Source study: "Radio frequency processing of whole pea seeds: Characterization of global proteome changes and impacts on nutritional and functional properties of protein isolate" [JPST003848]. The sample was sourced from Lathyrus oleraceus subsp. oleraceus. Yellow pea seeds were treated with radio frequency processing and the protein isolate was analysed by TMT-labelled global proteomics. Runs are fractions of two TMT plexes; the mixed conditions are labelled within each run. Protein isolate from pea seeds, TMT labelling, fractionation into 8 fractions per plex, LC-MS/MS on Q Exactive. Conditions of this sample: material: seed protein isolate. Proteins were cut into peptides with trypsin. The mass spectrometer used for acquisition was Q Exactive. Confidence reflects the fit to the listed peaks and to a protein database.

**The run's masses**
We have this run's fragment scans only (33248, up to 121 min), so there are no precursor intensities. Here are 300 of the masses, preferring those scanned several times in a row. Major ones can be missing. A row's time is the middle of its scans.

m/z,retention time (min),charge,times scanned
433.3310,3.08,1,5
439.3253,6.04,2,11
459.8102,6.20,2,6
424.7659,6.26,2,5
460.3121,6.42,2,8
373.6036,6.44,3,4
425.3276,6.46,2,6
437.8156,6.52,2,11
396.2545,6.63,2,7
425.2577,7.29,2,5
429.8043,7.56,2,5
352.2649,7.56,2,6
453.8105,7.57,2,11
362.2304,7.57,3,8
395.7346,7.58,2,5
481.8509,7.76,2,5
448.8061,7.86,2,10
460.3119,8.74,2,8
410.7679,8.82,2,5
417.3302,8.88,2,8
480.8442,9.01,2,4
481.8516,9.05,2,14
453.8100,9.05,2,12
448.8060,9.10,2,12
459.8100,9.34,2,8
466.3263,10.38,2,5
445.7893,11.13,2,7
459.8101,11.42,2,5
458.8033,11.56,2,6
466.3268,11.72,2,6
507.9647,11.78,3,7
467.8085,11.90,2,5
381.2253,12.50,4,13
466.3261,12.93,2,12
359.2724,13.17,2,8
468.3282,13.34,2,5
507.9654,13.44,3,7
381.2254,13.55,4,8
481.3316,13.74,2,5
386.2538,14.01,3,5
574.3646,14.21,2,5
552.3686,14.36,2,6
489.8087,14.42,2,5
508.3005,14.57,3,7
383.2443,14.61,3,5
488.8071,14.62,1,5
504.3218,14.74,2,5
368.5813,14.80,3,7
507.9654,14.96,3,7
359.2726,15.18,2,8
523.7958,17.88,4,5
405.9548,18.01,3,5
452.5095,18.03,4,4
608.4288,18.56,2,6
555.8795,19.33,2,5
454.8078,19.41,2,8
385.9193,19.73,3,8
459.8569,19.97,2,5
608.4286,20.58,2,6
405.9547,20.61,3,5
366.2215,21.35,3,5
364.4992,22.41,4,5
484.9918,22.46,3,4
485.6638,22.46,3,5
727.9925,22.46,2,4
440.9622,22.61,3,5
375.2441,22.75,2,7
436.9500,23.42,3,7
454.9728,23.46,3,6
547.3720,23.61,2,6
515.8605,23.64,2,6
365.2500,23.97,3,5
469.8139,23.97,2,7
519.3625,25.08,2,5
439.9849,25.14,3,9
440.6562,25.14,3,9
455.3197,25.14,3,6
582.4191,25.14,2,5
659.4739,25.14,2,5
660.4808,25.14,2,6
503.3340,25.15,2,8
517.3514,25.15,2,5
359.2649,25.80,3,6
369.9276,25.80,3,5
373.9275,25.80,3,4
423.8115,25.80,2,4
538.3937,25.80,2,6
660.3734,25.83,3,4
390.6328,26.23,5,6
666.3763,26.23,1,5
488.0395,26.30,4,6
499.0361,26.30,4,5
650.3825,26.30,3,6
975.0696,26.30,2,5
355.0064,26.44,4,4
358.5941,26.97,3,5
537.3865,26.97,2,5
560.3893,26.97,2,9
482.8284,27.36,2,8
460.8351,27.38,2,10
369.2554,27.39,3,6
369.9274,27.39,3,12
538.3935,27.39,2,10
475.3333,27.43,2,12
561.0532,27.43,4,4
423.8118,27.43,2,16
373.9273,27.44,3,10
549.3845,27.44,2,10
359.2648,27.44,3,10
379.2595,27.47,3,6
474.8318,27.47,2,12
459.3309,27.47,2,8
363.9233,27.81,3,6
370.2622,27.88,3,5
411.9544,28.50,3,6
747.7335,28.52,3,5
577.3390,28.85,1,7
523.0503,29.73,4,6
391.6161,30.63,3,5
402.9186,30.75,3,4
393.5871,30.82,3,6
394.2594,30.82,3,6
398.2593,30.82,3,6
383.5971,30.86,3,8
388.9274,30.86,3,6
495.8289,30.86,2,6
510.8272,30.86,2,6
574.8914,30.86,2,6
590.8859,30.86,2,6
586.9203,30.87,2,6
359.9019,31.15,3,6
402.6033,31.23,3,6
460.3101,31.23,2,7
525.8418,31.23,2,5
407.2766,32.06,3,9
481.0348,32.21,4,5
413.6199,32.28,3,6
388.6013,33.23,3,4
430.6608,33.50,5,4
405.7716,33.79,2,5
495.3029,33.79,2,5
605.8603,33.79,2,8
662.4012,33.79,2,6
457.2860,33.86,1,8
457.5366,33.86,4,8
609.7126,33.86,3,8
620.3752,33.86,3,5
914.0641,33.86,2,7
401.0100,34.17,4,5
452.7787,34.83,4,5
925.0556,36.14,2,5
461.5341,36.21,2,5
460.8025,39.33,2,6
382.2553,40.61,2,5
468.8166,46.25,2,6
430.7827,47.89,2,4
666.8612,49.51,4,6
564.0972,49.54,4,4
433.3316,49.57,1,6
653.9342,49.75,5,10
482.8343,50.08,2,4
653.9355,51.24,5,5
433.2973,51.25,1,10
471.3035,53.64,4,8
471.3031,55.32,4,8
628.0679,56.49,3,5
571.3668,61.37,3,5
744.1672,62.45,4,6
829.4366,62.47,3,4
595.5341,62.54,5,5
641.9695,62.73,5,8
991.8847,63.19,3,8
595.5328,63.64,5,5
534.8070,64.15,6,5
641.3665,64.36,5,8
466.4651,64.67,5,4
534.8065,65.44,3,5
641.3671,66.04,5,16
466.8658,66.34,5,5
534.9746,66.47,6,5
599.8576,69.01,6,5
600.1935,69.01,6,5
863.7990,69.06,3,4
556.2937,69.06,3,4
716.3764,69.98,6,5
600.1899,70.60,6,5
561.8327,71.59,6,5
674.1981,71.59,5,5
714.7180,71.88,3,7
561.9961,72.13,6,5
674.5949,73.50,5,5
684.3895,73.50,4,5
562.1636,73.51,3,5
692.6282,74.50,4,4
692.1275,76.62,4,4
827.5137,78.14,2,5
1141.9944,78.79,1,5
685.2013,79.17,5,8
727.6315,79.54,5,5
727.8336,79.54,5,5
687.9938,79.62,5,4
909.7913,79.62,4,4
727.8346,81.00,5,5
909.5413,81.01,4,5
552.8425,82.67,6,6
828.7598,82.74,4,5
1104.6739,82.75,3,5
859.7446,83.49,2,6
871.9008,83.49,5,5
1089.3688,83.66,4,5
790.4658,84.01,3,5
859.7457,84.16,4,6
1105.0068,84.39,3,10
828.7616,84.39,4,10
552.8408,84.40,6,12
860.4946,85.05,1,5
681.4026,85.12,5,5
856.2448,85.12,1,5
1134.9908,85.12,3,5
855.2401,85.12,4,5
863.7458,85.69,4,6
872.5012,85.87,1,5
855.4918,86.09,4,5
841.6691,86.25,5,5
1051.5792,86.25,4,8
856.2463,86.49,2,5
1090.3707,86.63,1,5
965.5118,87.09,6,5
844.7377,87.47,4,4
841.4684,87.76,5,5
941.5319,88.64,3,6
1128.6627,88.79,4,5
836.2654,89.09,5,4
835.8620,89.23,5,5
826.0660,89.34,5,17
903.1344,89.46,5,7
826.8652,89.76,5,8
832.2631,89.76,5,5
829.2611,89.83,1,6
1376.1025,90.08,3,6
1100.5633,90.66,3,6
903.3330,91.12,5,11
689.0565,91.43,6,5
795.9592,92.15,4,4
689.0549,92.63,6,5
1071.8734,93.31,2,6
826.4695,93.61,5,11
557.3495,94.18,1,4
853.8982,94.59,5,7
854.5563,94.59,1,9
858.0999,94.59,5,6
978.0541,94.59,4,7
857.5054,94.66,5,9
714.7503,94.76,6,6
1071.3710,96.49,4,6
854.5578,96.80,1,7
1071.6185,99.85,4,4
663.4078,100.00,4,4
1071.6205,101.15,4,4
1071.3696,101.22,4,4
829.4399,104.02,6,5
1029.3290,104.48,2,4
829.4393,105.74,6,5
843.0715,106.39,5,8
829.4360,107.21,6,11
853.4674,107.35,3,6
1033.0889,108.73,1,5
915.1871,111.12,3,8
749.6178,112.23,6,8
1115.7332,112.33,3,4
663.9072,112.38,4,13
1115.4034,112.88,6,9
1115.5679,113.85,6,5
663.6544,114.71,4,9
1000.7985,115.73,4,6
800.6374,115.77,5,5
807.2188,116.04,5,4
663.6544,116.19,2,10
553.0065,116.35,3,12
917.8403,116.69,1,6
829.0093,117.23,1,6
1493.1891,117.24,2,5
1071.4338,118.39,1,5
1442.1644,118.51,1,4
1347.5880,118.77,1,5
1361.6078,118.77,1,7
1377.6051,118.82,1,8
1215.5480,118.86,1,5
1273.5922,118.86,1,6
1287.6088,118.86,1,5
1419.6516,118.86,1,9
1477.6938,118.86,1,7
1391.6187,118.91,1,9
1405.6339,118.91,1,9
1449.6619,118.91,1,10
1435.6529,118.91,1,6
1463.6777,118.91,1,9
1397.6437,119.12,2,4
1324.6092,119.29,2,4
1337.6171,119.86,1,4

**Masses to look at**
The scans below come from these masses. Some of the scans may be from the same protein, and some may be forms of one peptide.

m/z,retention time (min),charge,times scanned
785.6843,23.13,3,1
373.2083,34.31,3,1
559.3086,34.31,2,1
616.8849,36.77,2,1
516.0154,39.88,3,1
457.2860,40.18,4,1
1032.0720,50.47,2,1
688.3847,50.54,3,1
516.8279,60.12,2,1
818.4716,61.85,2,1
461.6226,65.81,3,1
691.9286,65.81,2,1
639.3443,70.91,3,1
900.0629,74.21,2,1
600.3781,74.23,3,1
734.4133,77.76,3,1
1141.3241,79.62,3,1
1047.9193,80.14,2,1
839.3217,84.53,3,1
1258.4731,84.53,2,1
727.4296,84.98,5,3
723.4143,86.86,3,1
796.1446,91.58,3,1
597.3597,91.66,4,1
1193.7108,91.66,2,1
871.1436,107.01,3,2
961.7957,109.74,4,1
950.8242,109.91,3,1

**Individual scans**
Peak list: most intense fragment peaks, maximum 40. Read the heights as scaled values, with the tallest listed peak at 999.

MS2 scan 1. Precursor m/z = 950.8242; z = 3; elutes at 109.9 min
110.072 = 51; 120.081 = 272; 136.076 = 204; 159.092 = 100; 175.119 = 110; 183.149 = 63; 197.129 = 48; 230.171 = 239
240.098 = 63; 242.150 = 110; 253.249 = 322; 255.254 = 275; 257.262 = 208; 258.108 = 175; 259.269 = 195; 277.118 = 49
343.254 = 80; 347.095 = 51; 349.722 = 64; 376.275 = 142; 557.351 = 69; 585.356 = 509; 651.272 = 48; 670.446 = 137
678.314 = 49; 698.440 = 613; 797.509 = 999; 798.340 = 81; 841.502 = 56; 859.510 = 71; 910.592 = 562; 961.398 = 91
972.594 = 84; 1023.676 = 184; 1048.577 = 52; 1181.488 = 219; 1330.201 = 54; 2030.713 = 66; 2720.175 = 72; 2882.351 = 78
Peak labels: 175.119 = y1 +R; 651.272 = y5; 798.340 = y6 +F; 961.398 = y7 +Y; 1181.488 = y9 +GY; 343.254 = b1 +[+229.1629]-L; 585.356 = b4 +GAN; 698.440 = b5 +I; 797.509 = b6 +V; 910.592 = b7 +L; 1023.676 = b8 +I; 670.446 = a5; 240.098 = QE-H2O internal; 242.150 = IQ internal; 258.108 = QE internal; 277.118 = FE internal; 120.081 = imm. F; 136.076 = imm. Y; 230.171 = tag ion
Sequence: [+229.1629]-LGANIVLIQELFEGYYFC[+45.9877]QAQR (probable)

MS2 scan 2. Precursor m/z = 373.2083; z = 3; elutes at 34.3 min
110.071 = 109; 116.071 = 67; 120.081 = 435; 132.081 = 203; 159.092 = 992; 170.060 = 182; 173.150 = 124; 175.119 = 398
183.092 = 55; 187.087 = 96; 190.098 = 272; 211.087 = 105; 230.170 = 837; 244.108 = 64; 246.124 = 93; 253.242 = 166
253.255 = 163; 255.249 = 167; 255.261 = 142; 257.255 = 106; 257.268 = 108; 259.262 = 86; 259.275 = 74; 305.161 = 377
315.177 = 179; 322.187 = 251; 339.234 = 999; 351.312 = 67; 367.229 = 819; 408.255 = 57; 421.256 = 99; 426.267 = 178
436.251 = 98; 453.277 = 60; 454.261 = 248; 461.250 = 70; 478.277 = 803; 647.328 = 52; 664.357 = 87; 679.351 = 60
Peak labels: 175.119 = y1 +R; 322.187 = y2 +F; 421.256 = y3 +V; 478.277 = y4 +G; 664.357 = y5 +W; 367.229 = b1 +(+229.16)-H; 454.261 = b2 +S; 305.161 = y2-NH3; 461.250 = y4-NH3; 647.328 = y5-NH3; 436.251 = b2-H2O; 679.351 = b4-H2O; 339.234 = a1; 426.267 = a2; 244.108 = WG internal; 110.071 = imm. H; 120.081 = imm. F; 159.092 = imm. W; 230.170 = tag ion
Sequence: (+229.16)-HSWGVFR (secure)

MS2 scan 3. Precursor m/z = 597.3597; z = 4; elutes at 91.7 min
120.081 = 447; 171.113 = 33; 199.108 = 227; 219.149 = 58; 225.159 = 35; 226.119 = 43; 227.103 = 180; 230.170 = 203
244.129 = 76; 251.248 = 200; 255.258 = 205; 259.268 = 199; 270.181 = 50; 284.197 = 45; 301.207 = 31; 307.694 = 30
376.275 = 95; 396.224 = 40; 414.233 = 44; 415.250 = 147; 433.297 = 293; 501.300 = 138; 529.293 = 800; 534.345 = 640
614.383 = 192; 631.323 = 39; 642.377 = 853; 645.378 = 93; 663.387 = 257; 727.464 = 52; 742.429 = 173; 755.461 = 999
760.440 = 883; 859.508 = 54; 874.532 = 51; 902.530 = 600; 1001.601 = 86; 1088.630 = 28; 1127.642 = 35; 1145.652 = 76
Peak labels: 376.275 = y1 +K(+229.16); 433.297 = y2 +G; 534.345 = y3 +T; 663.387 = y4 +E; 760.440 = y5 +P; 859.508 = y6 +V; 301.207 = b1 +(+229.16)-A; 415.250 = b2 +N; 529.293 = b3 +N; 642.377 = b4 +L; 755.461 = b5 +L; 902.530 = b6 +F; 1001.601 = b7 +V; 1088.630 = b8 +S; 1145.652 = b9 +G; 645.378 = y4-H2O; 742.429 = y5-H2O; 1127.642 = b9-H2O; 501.300 = a3; 614.383 = a4; 727.464 = a5; 874.532 = a6; 171.113 = LG internal; 199.108 = PE-CO internal; 226.119 = VSG-H2O internal; 227.103 = PE internal; 244.129 = VSG internal; 270.181 = GVL internal; 284.197 = LGL internal; 120.081 = imm. F; 230.170 = tag ion
Sequence: (+229.16)-ANNLLFVSGVLGLVPETGK(+229.16) (secure)

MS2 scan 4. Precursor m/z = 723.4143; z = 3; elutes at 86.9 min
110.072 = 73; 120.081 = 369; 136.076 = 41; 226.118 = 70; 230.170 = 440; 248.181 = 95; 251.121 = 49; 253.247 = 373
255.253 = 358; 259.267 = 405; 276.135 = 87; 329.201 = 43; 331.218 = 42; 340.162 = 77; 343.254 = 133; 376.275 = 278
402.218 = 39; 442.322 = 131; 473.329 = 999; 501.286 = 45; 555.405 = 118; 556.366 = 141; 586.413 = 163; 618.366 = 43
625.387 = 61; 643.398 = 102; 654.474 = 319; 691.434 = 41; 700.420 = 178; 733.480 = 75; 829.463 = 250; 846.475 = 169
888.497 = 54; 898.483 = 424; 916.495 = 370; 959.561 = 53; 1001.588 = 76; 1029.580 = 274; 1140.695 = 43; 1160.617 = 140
Peak labels: 376.275 = y1 +K(+229.16); 473.329 = y2 +P; 586.413 = y3 +L; 733.480 = y4 +F; 343.254 = b1 +(+229.16)-L; 442.322 = b2 +V; 556.366 = b3 +N; 643.398 = b4 +S; 700.420 = b5 +G; 829.463 = b6 +E; 916.495 = b7 +S; 1029.580 = b8 +L; 1160.617 = b9 +M; 625.387 = b4-H2O; 898.483 = b7-H2O; 888.497 = a7; 1001.588 = a8; 276.135 = FQ internal; 120.081 = imm. F; 230.170 = tag ion
Sequence: (+229.16)-LVNSGESLMFQFLPK(+229.16) (secure)

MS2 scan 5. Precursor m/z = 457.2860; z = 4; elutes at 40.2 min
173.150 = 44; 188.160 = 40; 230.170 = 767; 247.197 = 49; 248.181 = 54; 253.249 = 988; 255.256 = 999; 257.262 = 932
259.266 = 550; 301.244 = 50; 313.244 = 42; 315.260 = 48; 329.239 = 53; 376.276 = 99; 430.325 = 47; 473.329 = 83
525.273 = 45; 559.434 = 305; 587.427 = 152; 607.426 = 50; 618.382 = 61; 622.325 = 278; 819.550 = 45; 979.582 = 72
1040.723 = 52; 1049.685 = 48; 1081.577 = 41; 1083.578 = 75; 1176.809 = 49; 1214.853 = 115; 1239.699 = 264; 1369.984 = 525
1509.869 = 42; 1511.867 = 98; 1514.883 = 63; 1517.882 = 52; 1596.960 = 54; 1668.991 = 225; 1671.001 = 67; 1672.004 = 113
Peak labels: 376.276 = y1 +K[+229.1629]; 525.273 = y2 +C[+45.9877]; 622.325 = y3 +P; 979.582 = y4 +K[+229.1629]; 1239.699 = y6 +PY; 587.427 = b1 +[+229.1629]-K[+229.1629]; 559.434 = a1; 819.550 = a3; 230.170 = tag ion
Sequence: [+229.1629]-K[+229.1629]PYK[+229.1629]PC[+45.9877]K[+229.1629] (probable)

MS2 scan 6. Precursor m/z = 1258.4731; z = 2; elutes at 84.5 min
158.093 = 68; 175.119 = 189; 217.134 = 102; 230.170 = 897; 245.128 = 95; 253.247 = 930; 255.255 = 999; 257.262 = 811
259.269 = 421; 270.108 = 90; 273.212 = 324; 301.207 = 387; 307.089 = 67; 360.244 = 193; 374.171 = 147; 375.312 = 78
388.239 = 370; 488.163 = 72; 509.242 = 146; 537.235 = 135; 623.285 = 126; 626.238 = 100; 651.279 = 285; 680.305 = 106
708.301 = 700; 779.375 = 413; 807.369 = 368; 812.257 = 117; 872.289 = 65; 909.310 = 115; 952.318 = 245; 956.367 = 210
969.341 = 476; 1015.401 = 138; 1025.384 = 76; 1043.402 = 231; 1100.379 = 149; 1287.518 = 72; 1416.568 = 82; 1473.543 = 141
Peak labels: 175.119 = y1 +R; 626.238 = y6; 872.289 = y8 +PC[+45.9877]; 969.341 = y9 +P; 1100.379 = y10 +M; 1473.543 = y13 +PFE; 301.207 = b1 +[+229.1629]-A; 388.239 = b2 +S; 537.235 = b3 +C[+45.9877]; 651.279 = b4 +N; 708.301 = b5 +G; 807.369 = b6 +V; 956.367 = b7 +C[+45.9877]; 1043.402 = b8 +S; 1287.518 = b10 +PF; 1416.568 = b11 +E; 158.093 = y1-NH3; 307.089 = y2-NH3; 952.318 = y9-NH3; 1025.384 = b8-H2O; 273.212 = a1; 360.244 = a2; 509.242 = a3; 623.285 = a4; 680.305 = a5; 779.375 = a6; 1015.401 = a8; 217.134 = PF-CO internal; 245.128 = PF internal; 374.171 = PFE internal; 488.163 = PPC[+45.9877]GS internal; 230.170 = tag ion
Sequence: [+229.1629]-ASC[+45.9877]NGVC[+45.9877]SPFEMPPC[+45.9877]GSSAC[+45.9877]R (probable)

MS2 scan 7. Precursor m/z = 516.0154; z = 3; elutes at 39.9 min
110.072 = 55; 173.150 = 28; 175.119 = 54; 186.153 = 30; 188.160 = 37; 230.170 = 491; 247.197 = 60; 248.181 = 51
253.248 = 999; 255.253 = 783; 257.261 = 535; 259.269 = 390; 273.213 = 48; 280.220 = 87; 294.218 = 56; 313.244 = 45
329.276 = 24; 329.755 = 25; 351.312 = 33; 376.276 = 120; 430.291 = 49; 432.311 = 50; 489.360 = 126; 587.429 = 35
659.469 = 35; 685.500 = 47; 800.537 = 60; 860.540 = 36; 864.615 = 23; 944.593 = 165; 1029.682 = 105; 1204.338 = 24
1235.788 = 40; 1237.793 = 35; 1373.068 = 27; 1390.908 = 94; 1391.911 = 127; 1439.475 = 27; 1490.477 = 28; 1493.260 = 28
Peak labels: 376.276 = y1 +K(+229.16); 489.360 = y2 +L; 659.469 = y4 +GL; 860.540 = y6 +NS; 587.429 = b1 +(+229.16)-K(+229.16); 294.218 = b1(2+); 800.537 = b3 +VN; 944.593 = b5 +SG; 230.170 = tag ion
Sequence: (+229.16)-K(+229.16)VNSGLLK(+229.16) (probable)

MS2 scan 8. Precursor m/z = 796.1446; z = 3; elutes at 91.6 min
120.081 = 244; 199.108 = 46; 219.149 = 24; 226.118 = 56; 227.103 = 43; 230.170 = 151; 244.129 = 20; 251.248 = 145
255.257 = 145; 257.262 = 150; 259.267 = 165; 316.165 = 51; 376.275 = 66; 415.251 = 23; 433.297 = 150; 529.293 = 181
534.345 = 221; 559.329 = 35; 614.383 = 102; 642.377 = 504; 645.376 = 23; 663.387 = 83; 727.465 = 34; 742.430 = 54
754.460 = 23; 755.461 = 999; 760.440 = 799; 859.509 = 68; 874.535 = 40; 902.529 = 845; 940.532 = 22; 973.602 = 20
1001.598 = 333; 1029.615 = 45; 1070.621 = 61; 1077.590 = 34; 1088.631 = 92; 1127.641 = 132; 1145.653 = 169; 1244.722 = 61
Same neutral mass as scan 3, at another charge and at about the same time. The peaks in common include scan 3's b8, b9, y1, y2, y3, y4, y5 and y6.
Peak labels: 376.275 = y1 +K(+229.16); 433.297 = y2 +G; 534.345 = y3 +T; 663.387 = y4 +E; 760.440 = y5 +P; 859.509 = y6 +V; 1029.615 = y8 +GL; 415.251 = b2 +(+229.16)-AN; 529.293 = b3 +N; 642.377 = b4 +L; 755.461 = b5 +L; 902.529 = b6 +F; 1001.598 = b7 +V; 1088.631 = b8 +S; 1145.653 = b9 +G; 1244.722 = b10 +V; 645.376 = y4-H2O; 742.430 = y5-H2O; 1070.621 = b8-H2O; 1127.641 = b9-H2O; 614.383 = a4; 727.465 = a5; 874.535 = a6; 973.602 = a7; 199.108 = PE-CO internal; 226.118 = VSG-H2O internal; 227.103 = PE internal; 244.129 = VSG internal; 120.081 = imm. F; 230.170 = tag ion
Sequence: (+229.16)-ANNLLFVSGVLGLVPETGK(+229.16) (secure)

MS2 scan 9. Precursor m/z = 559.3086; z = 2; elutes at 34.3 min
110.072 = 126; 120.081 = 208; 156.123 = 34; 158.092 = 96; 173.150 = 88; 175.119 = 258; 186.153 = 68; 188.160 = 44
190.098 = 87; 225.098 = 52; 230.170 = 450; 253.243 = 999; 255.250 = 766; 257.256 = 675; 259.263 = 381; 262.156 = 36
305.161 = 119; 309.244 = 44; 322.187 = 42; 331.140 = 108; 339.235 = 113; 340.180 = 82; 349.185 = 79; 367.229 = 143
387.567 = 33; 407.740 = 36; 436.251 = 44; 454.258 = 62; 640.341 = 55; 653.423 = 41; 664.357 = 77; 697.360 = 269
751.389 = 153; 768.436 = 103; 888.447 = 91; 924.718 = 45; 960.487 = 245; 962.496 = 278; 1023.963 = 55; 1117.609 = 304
Same neutral mass as scan 2, at another charge and at about the same time. Recurring here: that scan's b1, b2, y1, y2 and y5.
Peak labels: 175.119 = y1 +R; 322.187 = y2 +F; 664.357 = y5 +WGV; 751.389 = y6 +S; 367.229 = b1 +(+229.16)-H; 454.258 = b2 +S; 640.341 = b3 +W; 697.360 = b4 +G; 349.185 = b4(2+); 158.092 = y1-NH3; 305.161 = y2-NH3; 436.251 = b2-H2O; 340.180 = b4-H2O(2+); 339.235 = a1; 1117.609 = precursor; 331.140 = SWG internal; 110.072 = imm. H; 120.081 = imm. F; 230.170 = tag ion
Sequence: (+229.16)-HSWGVFR (secure)

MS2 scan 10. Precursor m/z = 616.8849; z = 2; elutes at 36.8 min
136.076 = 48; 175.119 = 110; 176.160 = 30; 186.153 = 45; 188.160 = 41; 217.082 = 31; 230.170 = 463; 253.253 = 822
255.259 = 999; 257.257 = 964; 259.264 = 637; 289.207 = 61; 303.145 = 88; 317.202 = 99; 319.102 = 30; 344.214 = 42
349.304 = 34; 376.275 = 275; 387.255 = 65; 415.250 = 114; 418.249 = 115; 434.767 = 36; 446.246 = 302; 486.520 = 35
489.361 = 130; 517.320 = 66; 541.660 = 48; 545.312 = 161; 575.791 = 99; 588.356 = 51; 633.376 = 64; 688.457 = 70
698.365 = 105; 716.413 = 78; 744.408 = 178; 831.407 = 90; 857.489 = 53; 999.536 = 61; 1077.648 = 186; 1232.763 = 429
Peak labels: 376.275 = y1 +K(+229.16); 489.361 = y2 +I; 688.457 = y4 +AQ; 317.202 = b1 +(+229.16)-S; 446.246 = b2 +E; 545.312 = b3 +V; 744.408 = b5 +AQ; 857.489 = b6 +I; 289.207 = a1; 418.249 = a2; 517.320 = a3; 716.413 = a5; 1232.763 = precursor; 230.170 = tag ion
Sequence: (+229.16)-SEVAQIK(+229.16) (probable)

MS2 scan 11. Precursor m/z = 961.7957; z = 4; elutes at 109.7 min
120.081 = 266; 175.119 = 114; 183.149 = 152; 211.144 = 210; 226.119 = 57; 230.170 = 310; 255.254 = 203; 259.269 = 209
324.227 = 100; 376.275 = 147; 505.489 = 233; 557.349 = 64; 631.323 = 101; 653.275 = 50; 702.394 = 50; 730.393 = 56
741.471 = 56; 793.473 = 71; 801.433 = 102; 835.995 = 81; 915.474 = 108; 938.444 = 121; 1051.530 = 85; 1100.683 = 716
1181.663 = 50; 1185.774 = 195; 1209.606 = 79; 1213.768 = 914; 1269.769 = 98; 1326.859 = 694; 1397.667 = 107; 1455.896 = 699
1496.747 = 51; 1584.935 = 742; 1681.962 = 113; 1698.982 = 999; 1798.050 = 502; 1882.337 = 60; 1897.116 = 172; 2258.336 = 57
Peak labels: 175.119 = y1 +R; 653.275 = y5; 938.444 = y8 +TLA; 1051.530 = y9 +I; 1209.606 = y11 +SA; 1397.667 = y13 +ST; 1496.747 = y14 +V; 1100.683 = b6; 1213.768 = b7 +I; 1326.859 = b8 +L; 1455.896 = b9 +E; 1584.935 = b10 +E; 1698.982 = b11 +N; 1798.050 = b12 +V; 1897.116 = b13 +V; 1681.962 = b11-NH3; 1185.774 = a7; 183.149 = PL-CO internal; 211.144 = PL internal; 226.119 = QP internal; 324.227 = PLL internal; 230.170 = tag ion
Sequence: [+229.1629]-K[+229.1629]GQITNILEENVVQPLLVSTSAITLATEC[+45.9877]VR (probable)

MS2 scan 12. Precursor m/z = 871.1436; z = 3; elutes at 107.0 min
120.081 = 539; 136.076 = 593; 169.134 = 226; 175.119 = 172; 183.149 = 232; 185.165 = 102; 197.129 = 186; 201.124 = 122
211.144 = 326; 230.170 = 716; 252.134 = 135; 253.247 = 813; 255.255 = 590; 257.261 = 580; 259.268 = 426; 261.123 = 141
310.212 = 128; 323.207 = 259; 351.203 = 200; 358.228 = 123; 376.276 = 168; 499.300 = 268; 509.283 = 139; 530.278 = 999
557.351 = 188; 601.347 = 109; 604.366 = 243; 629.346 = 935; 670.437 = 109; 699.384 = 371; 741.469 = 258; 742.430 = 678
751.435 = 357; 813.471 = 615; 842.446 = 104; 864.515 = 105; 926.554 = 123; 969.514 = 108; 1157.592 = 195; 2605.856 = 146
Peak labels: 175.119 = y1 +R; 699.384 = y6; 1157.592 = y10; 604.366 = b3 +(+229.16)-FIN; 751.435 = b4 +F; 864.515 = b5 +I; 310.212 = IPV internal; 120.081 = imm. F; 136.076 = imm. Y; 230.170 = tag ion
Sequence: (+229.16)-FINFINSYIIPVFDQLPGER (probable)

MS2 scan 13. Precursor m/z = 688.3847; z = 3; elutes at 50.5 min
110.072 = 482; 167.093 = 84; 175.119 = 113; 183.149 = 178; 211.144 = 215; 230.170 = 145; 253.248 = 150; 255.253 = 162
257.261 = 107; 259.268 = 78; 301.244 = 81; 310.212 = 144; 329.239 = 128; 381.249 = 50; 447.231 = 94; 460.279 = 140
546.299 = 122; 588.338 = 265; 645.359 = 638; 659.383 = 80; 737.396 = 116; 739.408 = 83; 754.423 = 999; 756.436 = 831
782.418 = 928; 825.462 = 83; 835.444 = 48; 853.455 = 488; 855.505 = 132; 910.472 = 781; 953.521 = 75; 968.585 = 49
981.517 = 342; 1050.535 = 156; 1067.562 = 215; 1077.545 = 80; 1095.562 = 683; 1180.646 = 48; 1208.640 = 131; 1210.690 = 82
Peak labels: 175.119 = y1 +R; 447.231 = y4 +ASN; 546.299 = y5 +V; 659.383 = y6 +L; 756.436 = y7 +P; 855.505 = y8 +V; 968.585 = y9 +L; 1210.690 = y12 +GAN; 329.239 = b1 +(+229.16)-V; 460.279 = b2 +M; 588.338 = b3 +Q; 645.359 = b4 +G; 782.418 = b5 +H; 853.455 = b6 +A; 910.472 = b7 +G; 981.517 = b8 +A; 1095.562 = b9 +N; 1208.640 = b10 +L; 739.408 = y7-NH3; 835.444 = b6-H2O; 1077.545 = b9-H2O; 301.244 = a1; 754.423 = a5; 825.462 = a6; 953.521 = a8; 1067.562 = a9; 1180.646 = a10; 183.149 = PL-CO internal; 211.144 = PL internal; 310.212 = LVP internal; 381.249 = PLVA internal; 110.072 = imm. H; 230.170 = tag ion
Sequence: (+229.16)-VMQGHAGANLVPLVASNR (secure)

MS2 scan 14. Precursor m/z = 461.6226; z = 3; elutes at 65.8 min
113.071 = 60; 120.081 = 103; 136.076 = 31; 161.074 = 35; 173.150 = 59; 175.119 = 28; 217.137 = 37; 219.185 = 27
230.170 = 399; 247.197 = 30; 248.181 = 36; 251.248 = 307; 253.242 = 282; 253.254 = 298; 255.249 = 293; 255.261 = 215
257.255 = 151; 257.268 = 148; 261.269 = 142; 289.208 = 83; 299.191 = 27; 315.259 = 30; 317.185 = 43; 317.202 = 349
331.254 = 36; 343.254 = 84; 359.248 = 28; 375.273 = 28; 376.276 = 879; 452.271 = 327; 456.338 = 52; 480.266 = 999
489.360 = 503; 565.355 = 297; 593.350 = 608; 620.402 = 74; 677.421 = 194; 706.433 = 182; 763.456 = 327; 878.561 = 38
Peak labels: 376.276 = y1 +K(+229.16); 489.360 = y2 +I; 620.402 = y3 +M; 677.421 = y4 +G; 317.202 = b1 +(+229.16)-S; 480.266 = b2 +Y; 593.350 = b3 +I; 706.433 = b4 +L; 763.456 = b5 +G; 359.248 = y1-NH3; 289.208 = a1; 452.271 = a2; 565.355 = a3; 136.076 = imm. Y; 230.170 = tag ion
Sequence: (+229.16)-SYILGMIK(+229.16) (secure)

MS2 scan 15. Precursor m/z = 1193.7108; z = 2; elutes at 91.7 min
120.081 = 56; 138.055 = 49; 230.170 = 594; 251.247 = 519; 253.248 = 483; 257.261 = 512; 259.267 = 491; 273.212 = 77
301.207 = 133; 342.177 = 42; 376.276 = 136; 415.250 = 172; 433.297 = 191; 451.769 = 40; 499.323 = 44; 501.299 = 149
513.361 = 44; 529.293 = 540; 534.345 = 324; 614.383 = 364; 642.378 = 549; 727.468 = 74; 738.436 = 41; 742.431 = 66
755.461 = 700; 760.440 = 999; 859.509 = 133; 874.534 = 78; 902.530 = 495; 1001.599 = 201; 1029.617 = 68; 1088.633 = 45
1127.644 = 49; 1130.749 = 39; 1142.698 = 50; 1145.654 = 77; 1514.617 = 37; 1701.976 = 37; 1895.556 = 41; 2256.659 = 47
The same neutral mass as scan 3, in a different charge state and at about the same time. Recurring here: that scan's b7, b8, b9, y1, y2, y3, y5 and y6.
Peak labels: 376.276 = y1 +K(+229.16); 433.297 = y2 +G; 534.345 = y3 +T; 760.440 = y5 +PE; 859.509 = y6 +V; 1029.617 = y8 +GL; 1142.698 = y9 +L; 301.207 = b1 +(+229.16)-A; 415.250 = b2 +N; 529.293 = b3 +N; 642.378 = b4 +L; 755.461 = b5 +L; 902.530 = b6 +F; 1001.599 = b7 +V; 1088.633 = b8 +S; 1145.654 = b9 +G; 742.431 = y5-H2O; 738.436 = b5-NH3; 1127.644 = b9-H2O; 273.212 = a1; 501.299 = a3; 614.383 = a4; 727.468 = a5; 874.534 = a6; 342.177 = NNL internal; 120.081 = imm. F; 230.170 = tag ion
Sequence: (+229.16)-ANNLLFVSGVLGLVPETGK(+229.16) (secure)

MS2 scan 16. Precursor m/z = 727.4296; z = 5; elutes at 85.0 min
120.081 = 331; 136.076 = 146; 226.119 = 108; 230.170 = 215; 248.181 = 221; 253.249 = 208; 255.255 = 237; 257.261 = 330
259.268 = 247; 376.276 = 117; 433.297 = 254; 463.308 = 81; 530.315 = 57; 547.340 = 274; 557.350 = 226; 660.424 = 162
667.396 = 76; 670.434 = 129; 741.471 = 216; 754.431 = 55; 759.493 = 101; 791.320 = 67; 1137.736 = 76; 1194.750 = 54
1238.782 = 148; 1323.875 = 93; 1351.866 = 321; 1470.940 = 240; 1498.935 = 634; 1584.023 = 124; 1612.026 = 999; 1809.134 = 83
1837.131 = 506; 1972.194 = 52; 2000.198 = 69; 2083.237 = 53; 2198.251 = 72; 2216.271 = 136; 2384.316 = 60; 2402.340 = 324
Peak labels: no ion series assigned
Sequence: no reliable match

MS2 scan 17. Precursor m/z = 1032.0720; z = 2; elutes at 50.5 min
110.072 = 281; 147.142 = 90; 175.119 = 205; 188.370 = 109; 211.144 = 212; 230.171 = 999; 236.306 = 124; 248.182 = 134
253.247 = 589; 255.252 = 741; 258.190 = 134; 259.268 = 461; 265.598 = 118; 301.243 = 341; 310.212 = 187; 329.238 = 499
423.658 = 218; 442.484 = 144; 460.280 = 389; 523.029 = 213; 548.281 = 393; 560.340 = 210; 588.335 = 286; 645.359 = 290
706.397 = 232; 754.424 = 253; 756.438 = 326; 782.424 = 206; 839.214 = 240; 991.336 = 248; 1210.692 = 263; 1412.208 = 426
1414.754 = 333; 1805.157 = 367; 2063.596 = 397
Same neutral mass as scan 13, at another charge and at about the same time. The peaks in common include that scan's b1, b2, b3, b4, b5, y1, y7 and y12.
Peak labels: 175.119 = y1 +R; 756.438 = y7; 1210.692 = y12; 329.238 = b1 +(+229.16)-V; 460.280 = b2 +M; 588.335 = b3 +Q; 645.359 = b4 +G; 782.424 = b5 +H; 548.281 = b9(2+); 301.243 = a1; 560.340 = a3; 754.424 = a5; 310.212 = LVP internal; 110.072 = imm. H; 230.171 = tag ion
Sequence: (+229.16)-VMQGHAGANLVPLVASNR (secure)

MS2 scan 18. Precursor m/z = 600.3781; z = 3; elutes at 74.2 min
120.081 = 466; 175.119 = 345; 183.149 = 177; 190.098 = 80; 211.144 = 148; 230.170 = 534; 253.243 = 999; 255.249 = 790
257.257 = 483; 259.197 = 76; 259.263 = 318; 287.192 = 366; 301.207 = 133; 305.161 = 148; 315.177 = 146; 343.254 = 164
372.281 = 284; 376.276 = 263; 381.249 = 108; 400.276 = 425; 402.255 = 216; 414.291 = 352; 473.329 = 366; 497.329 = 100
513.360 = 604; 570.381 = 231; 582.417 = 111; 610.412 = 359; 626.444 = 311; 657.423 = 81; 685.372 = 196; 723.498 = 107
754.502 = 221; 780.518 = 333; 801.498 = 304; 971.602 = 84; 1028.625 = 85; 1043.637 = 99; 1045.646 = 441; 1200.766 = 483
Peak labels: 376.276 = y1 +K(+229.16); 473.329 = y2 +P; 570.381 = y3 +P; 343.254 = b1 +(+229.16)-I; 414.291 = b2 +A; 513.360 = b3 +V; 626.444 = b4 +I; 754.502 = b5 +Q; 120.081 = imm. F; 230.170 = tag ion
Sequence: (+229.16)-IAVIQFQISPPK(+229.16) (secure)
Further peaks fit a co-eluting peptide: (+229.16)-GLPILGVFR, charge 2, m/z 600.89; its peaks: 175.119 = y1; 400.276 = b2; 497.329 = b3; 610.412 = b4; 723.498 = b5; 780.518 = b6; 801.498 = y7

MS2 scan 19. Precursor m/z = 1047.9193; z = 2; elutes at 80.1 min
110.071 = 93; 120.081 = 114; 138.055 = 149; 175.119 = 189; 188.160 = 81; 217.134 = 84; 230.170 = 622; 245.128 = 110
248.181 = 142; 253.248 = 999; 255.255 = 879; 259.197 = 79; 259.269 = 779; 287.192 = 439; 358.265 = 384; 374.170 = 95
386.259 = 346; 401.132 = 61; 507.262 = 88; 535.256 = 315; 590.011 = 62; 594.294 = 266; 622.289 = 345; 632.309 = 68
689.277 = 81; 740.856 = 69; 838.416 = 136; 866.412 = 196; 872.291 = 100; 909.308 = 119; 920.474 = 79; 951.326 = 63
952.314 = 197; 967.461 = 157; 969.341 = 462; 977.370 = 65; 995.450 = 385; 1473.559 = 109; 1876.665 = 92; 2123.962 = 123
Against scan 6, this peptide measures about 421.11 Da lighter. Shared peaks include that scan's y1, y8, y9 and y13. Moved by the same mass: that scan's b5 to 287.192 (b1 here), b6 to 386.259 (b2 here), b7 to 535.256 (b3 here), b8 to 622.289 (b4 here), b10 to 866.412 (b6 here).
Peak labels: 175.119 = y1 +R; 872.291 = y8; 969.341 = y9 +P; 1473.559 = y13; 287.192 = b1 +[+229.1629]-G; 386.259 = b2 +V; 535.256 = b3 +C[+45.9877]; 622.289 = b4 +S; 866.412 = b6 +PF; 995.450 = b7 +E; 951.326 = y9-H2O; 952.314 = y9-NH3; 259.197 = a1; 358.265 = a2; 507.262 = a3; 594.294 = a4; 838.416 = a6; 967.461 = a7; 217.134 = PF-CO internal; 245.128 = PF internal; 374.170 = PFE internal; 401.132 = PPC[+45.9877]G internal; 120.081 = imm. F; 230.170 = tag ion
Sequence: [+229.1629]-GVC[+45.9877]SPFEMPPC[+45.9877]GSSAC[+45.9877]R (probable)

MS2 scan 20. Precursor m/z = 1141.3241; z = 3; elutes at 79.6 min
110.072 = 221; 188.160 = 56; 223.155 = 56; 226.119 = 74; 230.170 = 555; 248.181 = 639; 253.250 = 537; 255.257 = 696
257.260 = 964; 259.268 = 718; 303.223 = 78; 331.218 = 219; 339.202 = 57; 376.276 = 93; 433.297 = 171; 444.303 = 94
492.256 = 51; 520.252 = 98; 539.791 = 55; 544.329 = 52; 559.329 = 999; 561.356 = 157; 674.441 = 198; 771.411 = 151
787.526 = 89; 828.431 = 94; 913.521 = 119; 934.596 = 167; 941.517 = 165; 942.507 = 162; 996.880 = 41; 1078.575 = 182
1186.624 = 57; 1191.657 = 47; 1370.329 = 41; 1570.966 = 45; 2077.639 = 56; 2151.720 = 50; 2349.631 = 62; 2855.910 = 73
Peak labels: no ion series assigned
Sequence: no peptide assigned

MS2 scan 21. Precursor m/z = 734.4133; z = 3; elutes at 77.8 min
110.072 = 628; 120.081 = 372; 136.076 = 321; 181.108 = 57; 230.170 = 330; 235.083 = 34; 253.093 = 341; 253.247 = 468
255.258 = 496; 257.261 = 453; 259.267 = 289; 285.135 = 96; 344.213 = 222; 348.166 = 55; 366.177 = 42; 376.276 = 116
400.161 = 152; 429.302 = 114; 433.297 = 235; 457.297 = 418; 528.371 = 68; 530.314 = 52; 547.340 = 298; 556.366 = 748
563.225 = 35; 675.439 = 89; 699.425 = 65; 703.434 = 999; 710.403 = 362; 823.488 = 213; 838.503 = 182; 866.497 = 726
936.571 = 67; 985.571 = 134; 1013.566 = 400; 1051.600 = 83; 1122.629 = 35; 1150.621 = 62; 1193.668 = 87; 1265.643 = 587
Peak labels: 376.276 = y1 +K(+229.16); 433.297 = y2 +G; 547.340 = y3 +N; 710.403 = y4 +Y; 823.488 = y5 +L; 936.571 = y6 +I; 1051.600 = y7 +D; 344.213 = b1 +(+229.16)-N; 457.297 = b2 +L; 556.366 = b3 +V; 703.434 = b4 +F; 866.497 = b5 +Y; 1013.566 = b6 +F; 1150.621 = b7 +H; 1265.643 = b8 +D; 530.314 = y3-NH3; 429.302 = a2; 528.371 = a3; 675.439 = a4; 838.503 = a5; 985.571 = a6; 1122.629 = a7; 253.093 = HD internal; 285.135 = FH internal; 366.177 = HDI internal; 400.161 = FHD internal; 563.225 = YFHD internal; 110.072 = imm. H; 120.081 = imm. F; 136.076 = imm. Y; 230.170 = tag ion
Sequence: (+229.16)-NLVFYFHDILYNGK(+229.16) (secure)

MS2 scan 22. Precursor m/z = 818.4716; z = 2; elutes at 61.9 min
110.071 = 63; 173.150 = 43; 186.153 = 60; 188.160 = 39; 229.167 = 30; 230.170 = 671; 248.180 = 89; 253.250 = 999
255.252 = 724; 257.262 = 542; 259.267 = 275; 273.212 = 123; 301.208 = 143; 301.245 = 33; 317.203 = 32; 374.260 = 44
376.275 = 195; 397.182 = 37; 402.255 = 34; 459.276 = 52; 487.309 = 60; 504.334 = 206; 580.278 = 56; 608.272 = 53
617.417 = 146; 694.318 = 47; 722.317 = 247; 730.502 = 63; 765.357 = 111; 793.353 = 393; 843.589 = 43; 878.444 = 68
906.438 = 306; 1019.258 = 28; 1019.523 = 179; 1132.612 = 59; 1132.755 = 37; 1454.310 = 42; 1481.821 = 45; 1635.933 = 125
Peak labels: 376.275 = y1 +K[+229.1629]; 504.334 = y2 +Q; 617.417 = y3 +I; 730.502 = y4 +L; 843.589 = y5 +L; 301.208 = b1 +[+229.1629]-A; 402.255 = b2 +T; 459.276 = b3 +G; 608.272 = b4 +C[+45.9877]; 722.317 = b5 +N; 793.353 = b6 +A; 906.438 = b7 +L; 1019.523 = b8 +L; 1132.612 = b9 +I; 487.309 = y2-NH3; 273.212 = a1; 374.260 = a2; 580.278 = a4; 694.318 = a5; 765.357 = a6; 878.444 = a7; 1635.933 = precursor; 230.170 = tag ion
Sequence: [+229.1629]-ATGC[+45.9877]NALLIQK[+229.1629] (probable)

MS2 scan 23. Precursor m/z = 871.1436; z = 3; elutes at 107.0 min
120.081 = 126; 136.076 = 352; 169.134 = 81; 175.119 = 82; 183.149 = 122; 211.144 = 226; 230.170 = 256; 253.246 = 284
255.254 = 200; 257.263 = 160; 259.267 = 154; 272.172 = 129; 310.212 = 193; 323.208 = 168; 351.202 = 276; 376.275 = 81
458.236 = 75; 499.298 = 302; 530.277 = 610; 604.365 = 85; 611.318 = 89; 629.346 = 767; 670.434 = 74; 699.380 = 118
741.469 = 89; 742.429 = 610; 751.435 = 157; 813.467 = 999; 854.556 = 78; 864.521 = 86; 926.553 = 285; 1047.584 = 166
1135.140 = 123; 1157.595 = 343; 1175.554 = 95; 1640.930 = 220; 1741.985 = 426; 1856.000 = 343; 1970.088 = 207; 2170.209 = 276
The same precursor as scan 12 and at about the same time. The peaks in common include that scan's b3, b4, b5, y1, y6 and y10.
Peak labels: 175.119 = y1 +R; 458.236 = y4 +PGE; 699.380 = y6 +QL; 1157.595 = y10; 604.365 = b3 +(+229.16)-FIN; 751.435 = b4 +F; 864.521 = b5 +I; 1047.584 = b7-H2O; 120.081 = imm. F; 136.076 = imm. Y; 230.170 = tag ion
Sequence: (+229.16)-FINFINSYIIPVFDQLPGER (probable)

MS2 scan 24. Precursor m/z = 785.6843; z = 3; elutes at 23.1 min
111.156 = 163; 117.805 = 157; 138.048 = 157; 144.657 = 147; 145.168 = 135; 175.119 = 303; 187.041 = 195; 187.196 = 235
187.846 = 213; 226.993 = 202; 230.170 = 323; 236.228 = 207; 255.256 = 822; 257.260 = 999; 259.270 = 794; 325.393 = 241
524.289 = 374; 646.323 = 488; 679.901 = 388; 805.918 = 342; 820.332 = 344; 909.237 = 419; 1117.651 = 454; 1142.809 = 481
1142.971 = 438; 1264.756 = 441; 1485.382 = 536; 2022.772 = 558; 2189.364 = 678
Peak labels: 175.119 = y1 +R; 820.332 = y6; 524.289 = b5(2+); 646.323 = b7(2+) +ED; 230.170 = tag ion
Sequence: (+229.16)-SEK(+229.16)EDEDEDEEEEER (probable)

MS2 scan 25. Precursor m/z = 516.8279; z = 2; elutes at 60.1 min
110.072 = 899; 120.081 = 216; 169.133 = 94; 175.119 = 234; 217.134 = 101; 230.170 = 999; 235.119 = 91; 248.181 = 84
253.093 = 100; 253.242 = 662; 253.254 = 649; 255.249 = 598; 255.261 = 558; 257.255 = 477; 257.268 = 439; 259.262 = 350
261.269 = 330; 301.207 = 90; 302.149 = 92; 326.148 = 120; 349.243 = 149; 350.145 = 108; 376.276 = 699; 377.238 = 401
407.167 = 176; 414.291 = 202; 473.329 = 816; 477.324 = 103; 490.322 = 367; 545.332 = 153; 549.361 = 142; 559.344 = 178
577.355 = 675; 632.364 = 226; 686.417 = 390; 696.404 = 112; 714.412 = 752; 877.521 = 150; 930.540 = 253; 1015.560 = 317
Peak labels: 175.119 = y1 +R; 301.207 = b1 +(+229.16)-A; 414.291 = b2 +L; 545.332 = b3 +M; 632.364 = b4 +S; 230.170 = tag ion
Sequence: (+229.16)-ALMSLLR (probable)

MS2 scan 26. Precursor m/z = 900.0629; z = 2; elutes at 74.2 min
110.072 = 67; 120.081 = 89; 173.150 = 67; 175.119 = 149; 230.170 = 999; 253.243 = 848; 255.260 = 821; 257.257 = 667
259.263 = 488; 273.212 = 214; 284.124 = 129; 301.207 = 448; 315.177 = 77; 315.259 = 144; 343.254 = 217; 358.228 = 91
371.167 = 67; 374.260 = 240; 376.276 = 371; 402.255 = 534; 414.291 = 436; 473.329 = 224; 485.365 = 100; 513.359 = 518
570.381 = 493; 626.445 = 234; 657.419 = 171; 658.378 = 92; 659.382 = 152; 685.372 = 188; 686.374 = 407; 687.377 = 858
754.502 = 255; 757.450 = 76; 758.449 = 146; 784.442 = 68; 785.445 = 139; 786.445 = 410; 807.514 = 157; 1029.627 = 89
Same neutral mass as scan 18, at another charge and at about the same time. Shared peaks include scan 18's b1, b2, b3, b4, b5, y1, y2 and y3.
Peak labels: 376.276 = y1 +K(+229.16); 473.329 = y2 +P; 570.381 = y3 +P; 657.419 = y4 +S; 343.254 = b1 +(+229.16)-I; 414.291 = b2 +A; 513.359 = b3 +V; 626.445 = b4 +I; 754.502 = b5 +Q; 1029.627 = b7 +FQ; 315.259 = a1; 485.365 = a3; 120.081 = imm. F; 230.170 = tag ion
Sequence: (+229.16)-IAVIQFQISPPK(+229.16) (secure)

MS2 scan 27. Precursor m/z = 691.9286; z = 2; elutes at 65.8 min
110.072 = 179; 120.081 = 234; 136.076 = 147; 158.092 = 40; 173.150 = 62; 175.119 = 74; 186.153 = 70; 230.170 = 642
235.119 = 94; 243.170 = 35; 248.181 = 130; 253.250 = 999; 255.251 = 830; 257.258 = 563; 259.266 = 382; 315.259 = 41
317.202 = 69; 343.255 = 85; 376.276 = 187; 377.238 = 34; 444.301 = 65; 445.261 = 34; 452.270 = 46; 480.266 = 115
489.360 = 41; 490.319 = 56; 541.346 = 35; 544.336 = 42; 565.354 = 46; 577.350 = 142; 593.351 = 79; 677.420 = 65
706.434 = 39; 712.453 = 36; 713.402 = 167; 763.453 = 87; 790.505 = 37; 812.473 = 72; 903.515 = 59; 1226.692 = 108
Same neutral mass as scan 14, at another charge and at about the same time. Recurring here: scan 14's b1, b2, b3, b4, b5, y1, y2 and y4.
Peak labels: 376.276 = y1 +K(+229.16); 489.360 = y2 +I; 677.420 = y4 +GM; 790.505 = y5 +L; 317.202 = b1 +(+229.16)-S; 480.266 = b2 +Y; 593.351 = b3 +I; 706.434 = b4 +L; 763.453 = b5 +G; 452.270 = a2; 565.354 = a3; 136.076 = imm. Y; 230.170 = tag ion
Sequence: (+229.16)-SYILGMIK(+229.16) (secure)
Further peaks fit a co-eluting peptide: (+229.16)-LTPGDVFVIPAGHPVAVR, charge 3, m/z 692.07; its peaks: 175.119 = y1; 444.301 = b2; 541.346 = y5; 713.402 = b5; 812.473 = b6; 903.515 = y9

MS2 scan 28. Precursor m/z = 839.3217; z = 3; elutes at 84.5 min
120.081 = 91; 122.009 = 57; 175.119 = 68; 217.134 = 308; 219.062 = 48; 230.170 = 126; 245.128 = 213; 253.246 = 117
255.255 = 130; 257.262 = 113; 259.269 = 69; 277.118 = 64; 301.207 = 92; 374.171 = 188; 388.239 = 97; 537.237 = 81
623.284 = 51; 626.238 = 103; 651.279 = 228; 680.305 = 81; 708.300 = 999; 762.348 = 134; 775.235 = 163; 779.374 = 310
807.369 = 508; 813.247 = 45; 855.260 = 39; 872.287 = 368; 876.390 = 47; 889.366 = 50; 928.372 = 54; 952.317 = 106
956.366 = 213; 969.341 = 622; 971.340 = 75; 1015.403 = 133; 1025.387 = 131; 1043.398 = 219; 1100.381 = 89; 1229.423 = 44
The same neutral mass as scan 6, in a different charge state and at about the same time. The peaks in common include scan 6's b6, b7, b8, y1, y6, y8, y9 and y10.
Peak labels: 175.119 = y1 +R; 626.238 = y6; 775.235 = y7 +C[+45.9877]; 872.287 = y8 +P; 969.341 = y9 +P; 1100.381 = y10 +M; 1229.423 = y11 +E; 301.207 = b1 +[+229.1629]-A; 388.239 = b2 +S; 537.237 = b3 +C[+45.9877]; 651.279 = b4 +N; 708.300 = b5 +G; 807.369 = b6 +V; 956.366 = b7 +C[+45.9877]; 1043.398 = b8 +S; 855.260 = y8-NH3; 952.317 = y9-NH3; 1025.387 = b8-H2O; 623.284 = a4; 680.305 = a5; 779.374 = a6; 928.372 = a7; 1015.403 = a8; 217.134 = PF-CO internal; 245.128 = PF internal; 277.118 = FE internal; 374.171 = PFE internal; 120.081 = imm. F; 230.170 = tag ion
Sequence: [+229.1629]-ASC[+45.9877]NGVC[+45.9877]SPFEMPPC[+45.9877]GSSAC[+45.9877]R (probable)

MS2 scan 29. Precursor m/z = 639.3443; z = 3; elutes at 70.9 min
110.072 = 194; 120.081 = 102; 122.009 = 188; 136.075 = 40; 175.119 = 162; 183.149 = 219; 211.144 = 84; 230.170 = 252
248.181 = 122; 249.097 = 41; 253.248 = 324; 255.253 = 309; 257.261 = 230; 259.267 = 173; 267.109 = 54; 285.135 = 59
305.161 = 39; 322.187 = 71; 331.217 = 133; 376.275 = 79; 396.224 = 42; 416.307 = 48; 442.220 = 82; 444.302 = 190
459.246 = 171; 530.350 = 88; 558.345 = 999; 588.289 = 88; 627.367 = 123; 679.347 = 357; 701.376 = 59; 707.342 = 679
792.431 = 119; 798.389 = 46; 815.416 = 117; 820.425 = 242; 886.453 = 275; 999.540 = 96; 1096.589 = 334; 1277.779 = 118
Peak labels: 175.119 = y1 +R; 322.187 = y2 +F; 459.246 = y3 +H; 588.289 = y4 +E; 701.376 = y5 +I; 815.416 = y6 +N; 886.453 = y7 +A; 999.540 = y8 +I; 1096.589 = y9 +P; 331.217 = b1 +[+229.1629]-T; 444.302 = b2 +L; 558.345 = b3 +N; 707.342 = b4 +C[+45.9877]; 820.425 = b5 +L; 305.161 = y2-NH3; 442.220 = y3-NH3; 798.389 = y6-NH3; 416.307 = a2; 530.350 = a3; 679.347 = a4; 792.431 = a5; 183.149 = LP-CO internal; 211.144 = LP internal; 249.097 = EH-H2O internal; 267.109 = EH internal; 285.135 = HF internal; 396.224 = PIAN internal; 110.072 = imm. H; 120.081 = imm. F; 230.170 = tag ion
Sequence: [+229.1629]-TLNC[+45.9877]LPIANIEHFR (probable)

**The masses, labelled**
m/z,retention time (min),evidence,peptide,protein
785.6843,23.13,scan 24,(+229.16)-SEK(+229.16)EDEDEDEEEEER,Cupin type-1 domain-containing protein (A0A9D4W4Y0)
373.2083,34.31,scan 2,(+229.16)-HSWGVFR,N-carbamoylputrescine amidase (A0A9D5BNQ5)
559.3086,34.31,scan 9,(+229.16)-HSWGVFR,N-carbamoylputrescine amidase (A0A9D5BNQ5)
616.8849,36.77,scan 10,(+229.16)-SEVAQIK(+229.16),Cupin type-1 domain-containing protein (A0A9D4W4Y0)
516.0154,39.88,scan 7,(+229.16)-K(+229.16)VNSGLLK(+229.16),Serine/threonine-protein phosphatase 2A activator (A0A9D4VRB5)
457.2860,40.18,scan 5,[+229.1629]-K[+229.1629]PYK[+229.1629]PC[+45.9877]K[+229.1629],PI206
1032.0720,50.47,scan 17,(+229.16)-VMQGHAGANLVPLVASNR,N-carbamoylputrescine amidase (A0A9D5BNQ5)
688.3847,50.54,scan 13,(+229.16)-VMQGHAGANLVPLVASNR,N-carbamoylputrescine amidase (A0A9D5BNQ5)
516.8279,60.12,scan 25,(+229.16)-ALMSLLR,Apoptosis inhibitor 5 (A0A9D4VMM3)
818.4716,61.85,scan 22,[+229.1629]-ATGC[+45.9877]NALLIQK[+229.1629],T-complex protein 1 subunit delta (A0A9D4VFP7)
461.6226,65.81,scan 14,(+229.16)-SYILGMIK(+229.16),T-complex protein 1 subunit delta (A0A9D4VFP7)
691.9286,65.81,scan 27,(+229.16)-SYILGMIK(+229.16),T-complex protein 1 subunit delta (A0A9D4VFP7)
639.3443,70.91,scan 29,[+229.1629]-TLNC[+45.9877]LPIANIEHFR,T-complex protein 1 subunit delta (A0A9D4VFP7)
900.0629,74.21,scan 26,(+229.16)-IAVIQFQISPPK(+229.16),T-complex protein 1 subunit delta (A0A9D4VFP7)
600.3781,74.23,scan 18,(+229.16)-IAVIQFQISPPK(+229.16),T-complex protein 1 subunit delta (A0A9D4VFP7)
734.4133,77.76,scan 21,(+229.16)-NLVFYFHDILYNGK(+229.16),PI206
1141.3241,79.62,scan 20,no label,-
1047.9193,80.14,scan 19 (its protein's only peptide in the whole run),[+229.1629]-GVC[+45.9877]SPFEMPPC[+45.9877]GSSAC[+45.9877]R,Albumin-1 B (P62927) (rests on one peptide)
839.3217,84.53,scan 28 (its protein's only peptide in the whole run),[+229.1629]-ASC[+45.9877]NGVC[+45.9877]SPFEMPPC[+45.9877]GSSAC[+45.9877]R,Albumin-1 B (P62927) (rests on one peptide)
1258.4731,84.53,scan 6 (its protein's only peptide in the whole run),[+229.1629]-ASC[+45.9877]NGVC[+45.9877]SPFEMPPC[+45.9877]GSSAC[+45.9877]R,Albumin-1 B (P62927) (rests on one peptide)
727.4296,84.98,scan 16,no label,-
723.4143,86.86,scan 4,(+229.16)-LVNSGESLMFQFLPK(+229.16),Serine/threonine-protein phosphatase 2A activator (A0A9D4VRB5)
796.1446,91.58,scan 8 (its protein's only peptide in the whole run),(+229.16)-ANNLLFVSGVLGLVPETGK(+229.16),Uncharacterized protein (A0A9D5AJ66) (rests on one peptide)
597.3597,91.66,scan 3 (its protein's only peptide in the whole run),(+229.16)-ANNLLFVSGVLGLVPETGK(+229.16),Uncharacterized protein (A0A9D5AJ66) (rests on one peptide)
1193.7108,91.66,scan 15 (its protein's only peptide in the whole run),(+229.16)-ANNLLFVSGVLGLVPETGK(+229.16),Uncharacterized protein (A0A9D5AJ66) (rests on one peptide)
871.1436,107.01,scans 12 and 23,(+229.16)-FINFINSYIIPVFDQLPGER,Apoptosis inhibitor 5 (A0A9D4VMM3)
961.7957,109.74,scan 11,[+229.1629]-K[+229.1629]GQITNILEENVVQPLLVSTSAITLATEC[+45.9877]VR,T-complex protein 1 subunit delta (A0A9D4VFP7)
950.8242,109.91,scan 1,[+229.1629]-LGANIVLIQELFEGYYFC[+45.9877]QAQR,N-carbamoylputrescine amidase (A0A9D5BNQ5)

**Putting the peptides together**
- Scans 1, 2, 9, 13 and 17: 3 peptides of N-carbamoylputrescine amidase (KIW84_014776, A0A9D5BNQ5). These scans cover residues 38-59, 201-218 and 274-280 of its 299 residues.
- Scans 4 and 7: 2 peptides of Serine/threonine-protein phosphatase 2A activator (KIW84_074446, A0A9D4VRB5). These scans cover residues 182-196 and 356-363 of its 415 residues.
- Scans 5 and 21: 2 peptides of Disease resistance response protein 206 (PI206, P13240). These scans cover residues 26-46 of its 184 residues.
- Scans 6, 19 and 28: 2 peptides of Albumin-1 B (P62927). These scans cover residues 27-47 of its 130 residues.
- Scans 10 and 24: 2 peptides of Cupin type-1 domain-containing protein (KIW84_061704, A0A9D4W4Y0). These scans cover residues 309-323 and 552-558 of its 572 residues.
- Scans 11, 14, 18, 22, 26, 27 and 29: 5 peptides of T-complex protein 1 subunit delta (KIW84_070236, A0A9D4VFP7). These scans cover residues 238-249, 273-280, 284-294, 331-344 and 488-518 of its 530 residues.
- Scans 12, 23 and 25: 2 peptides of Apoptosis inhibitor 5 (KIW84_073065, A0A9D4VMM3). These scans cover residues 181-187 and 333-352 of its 626 residues.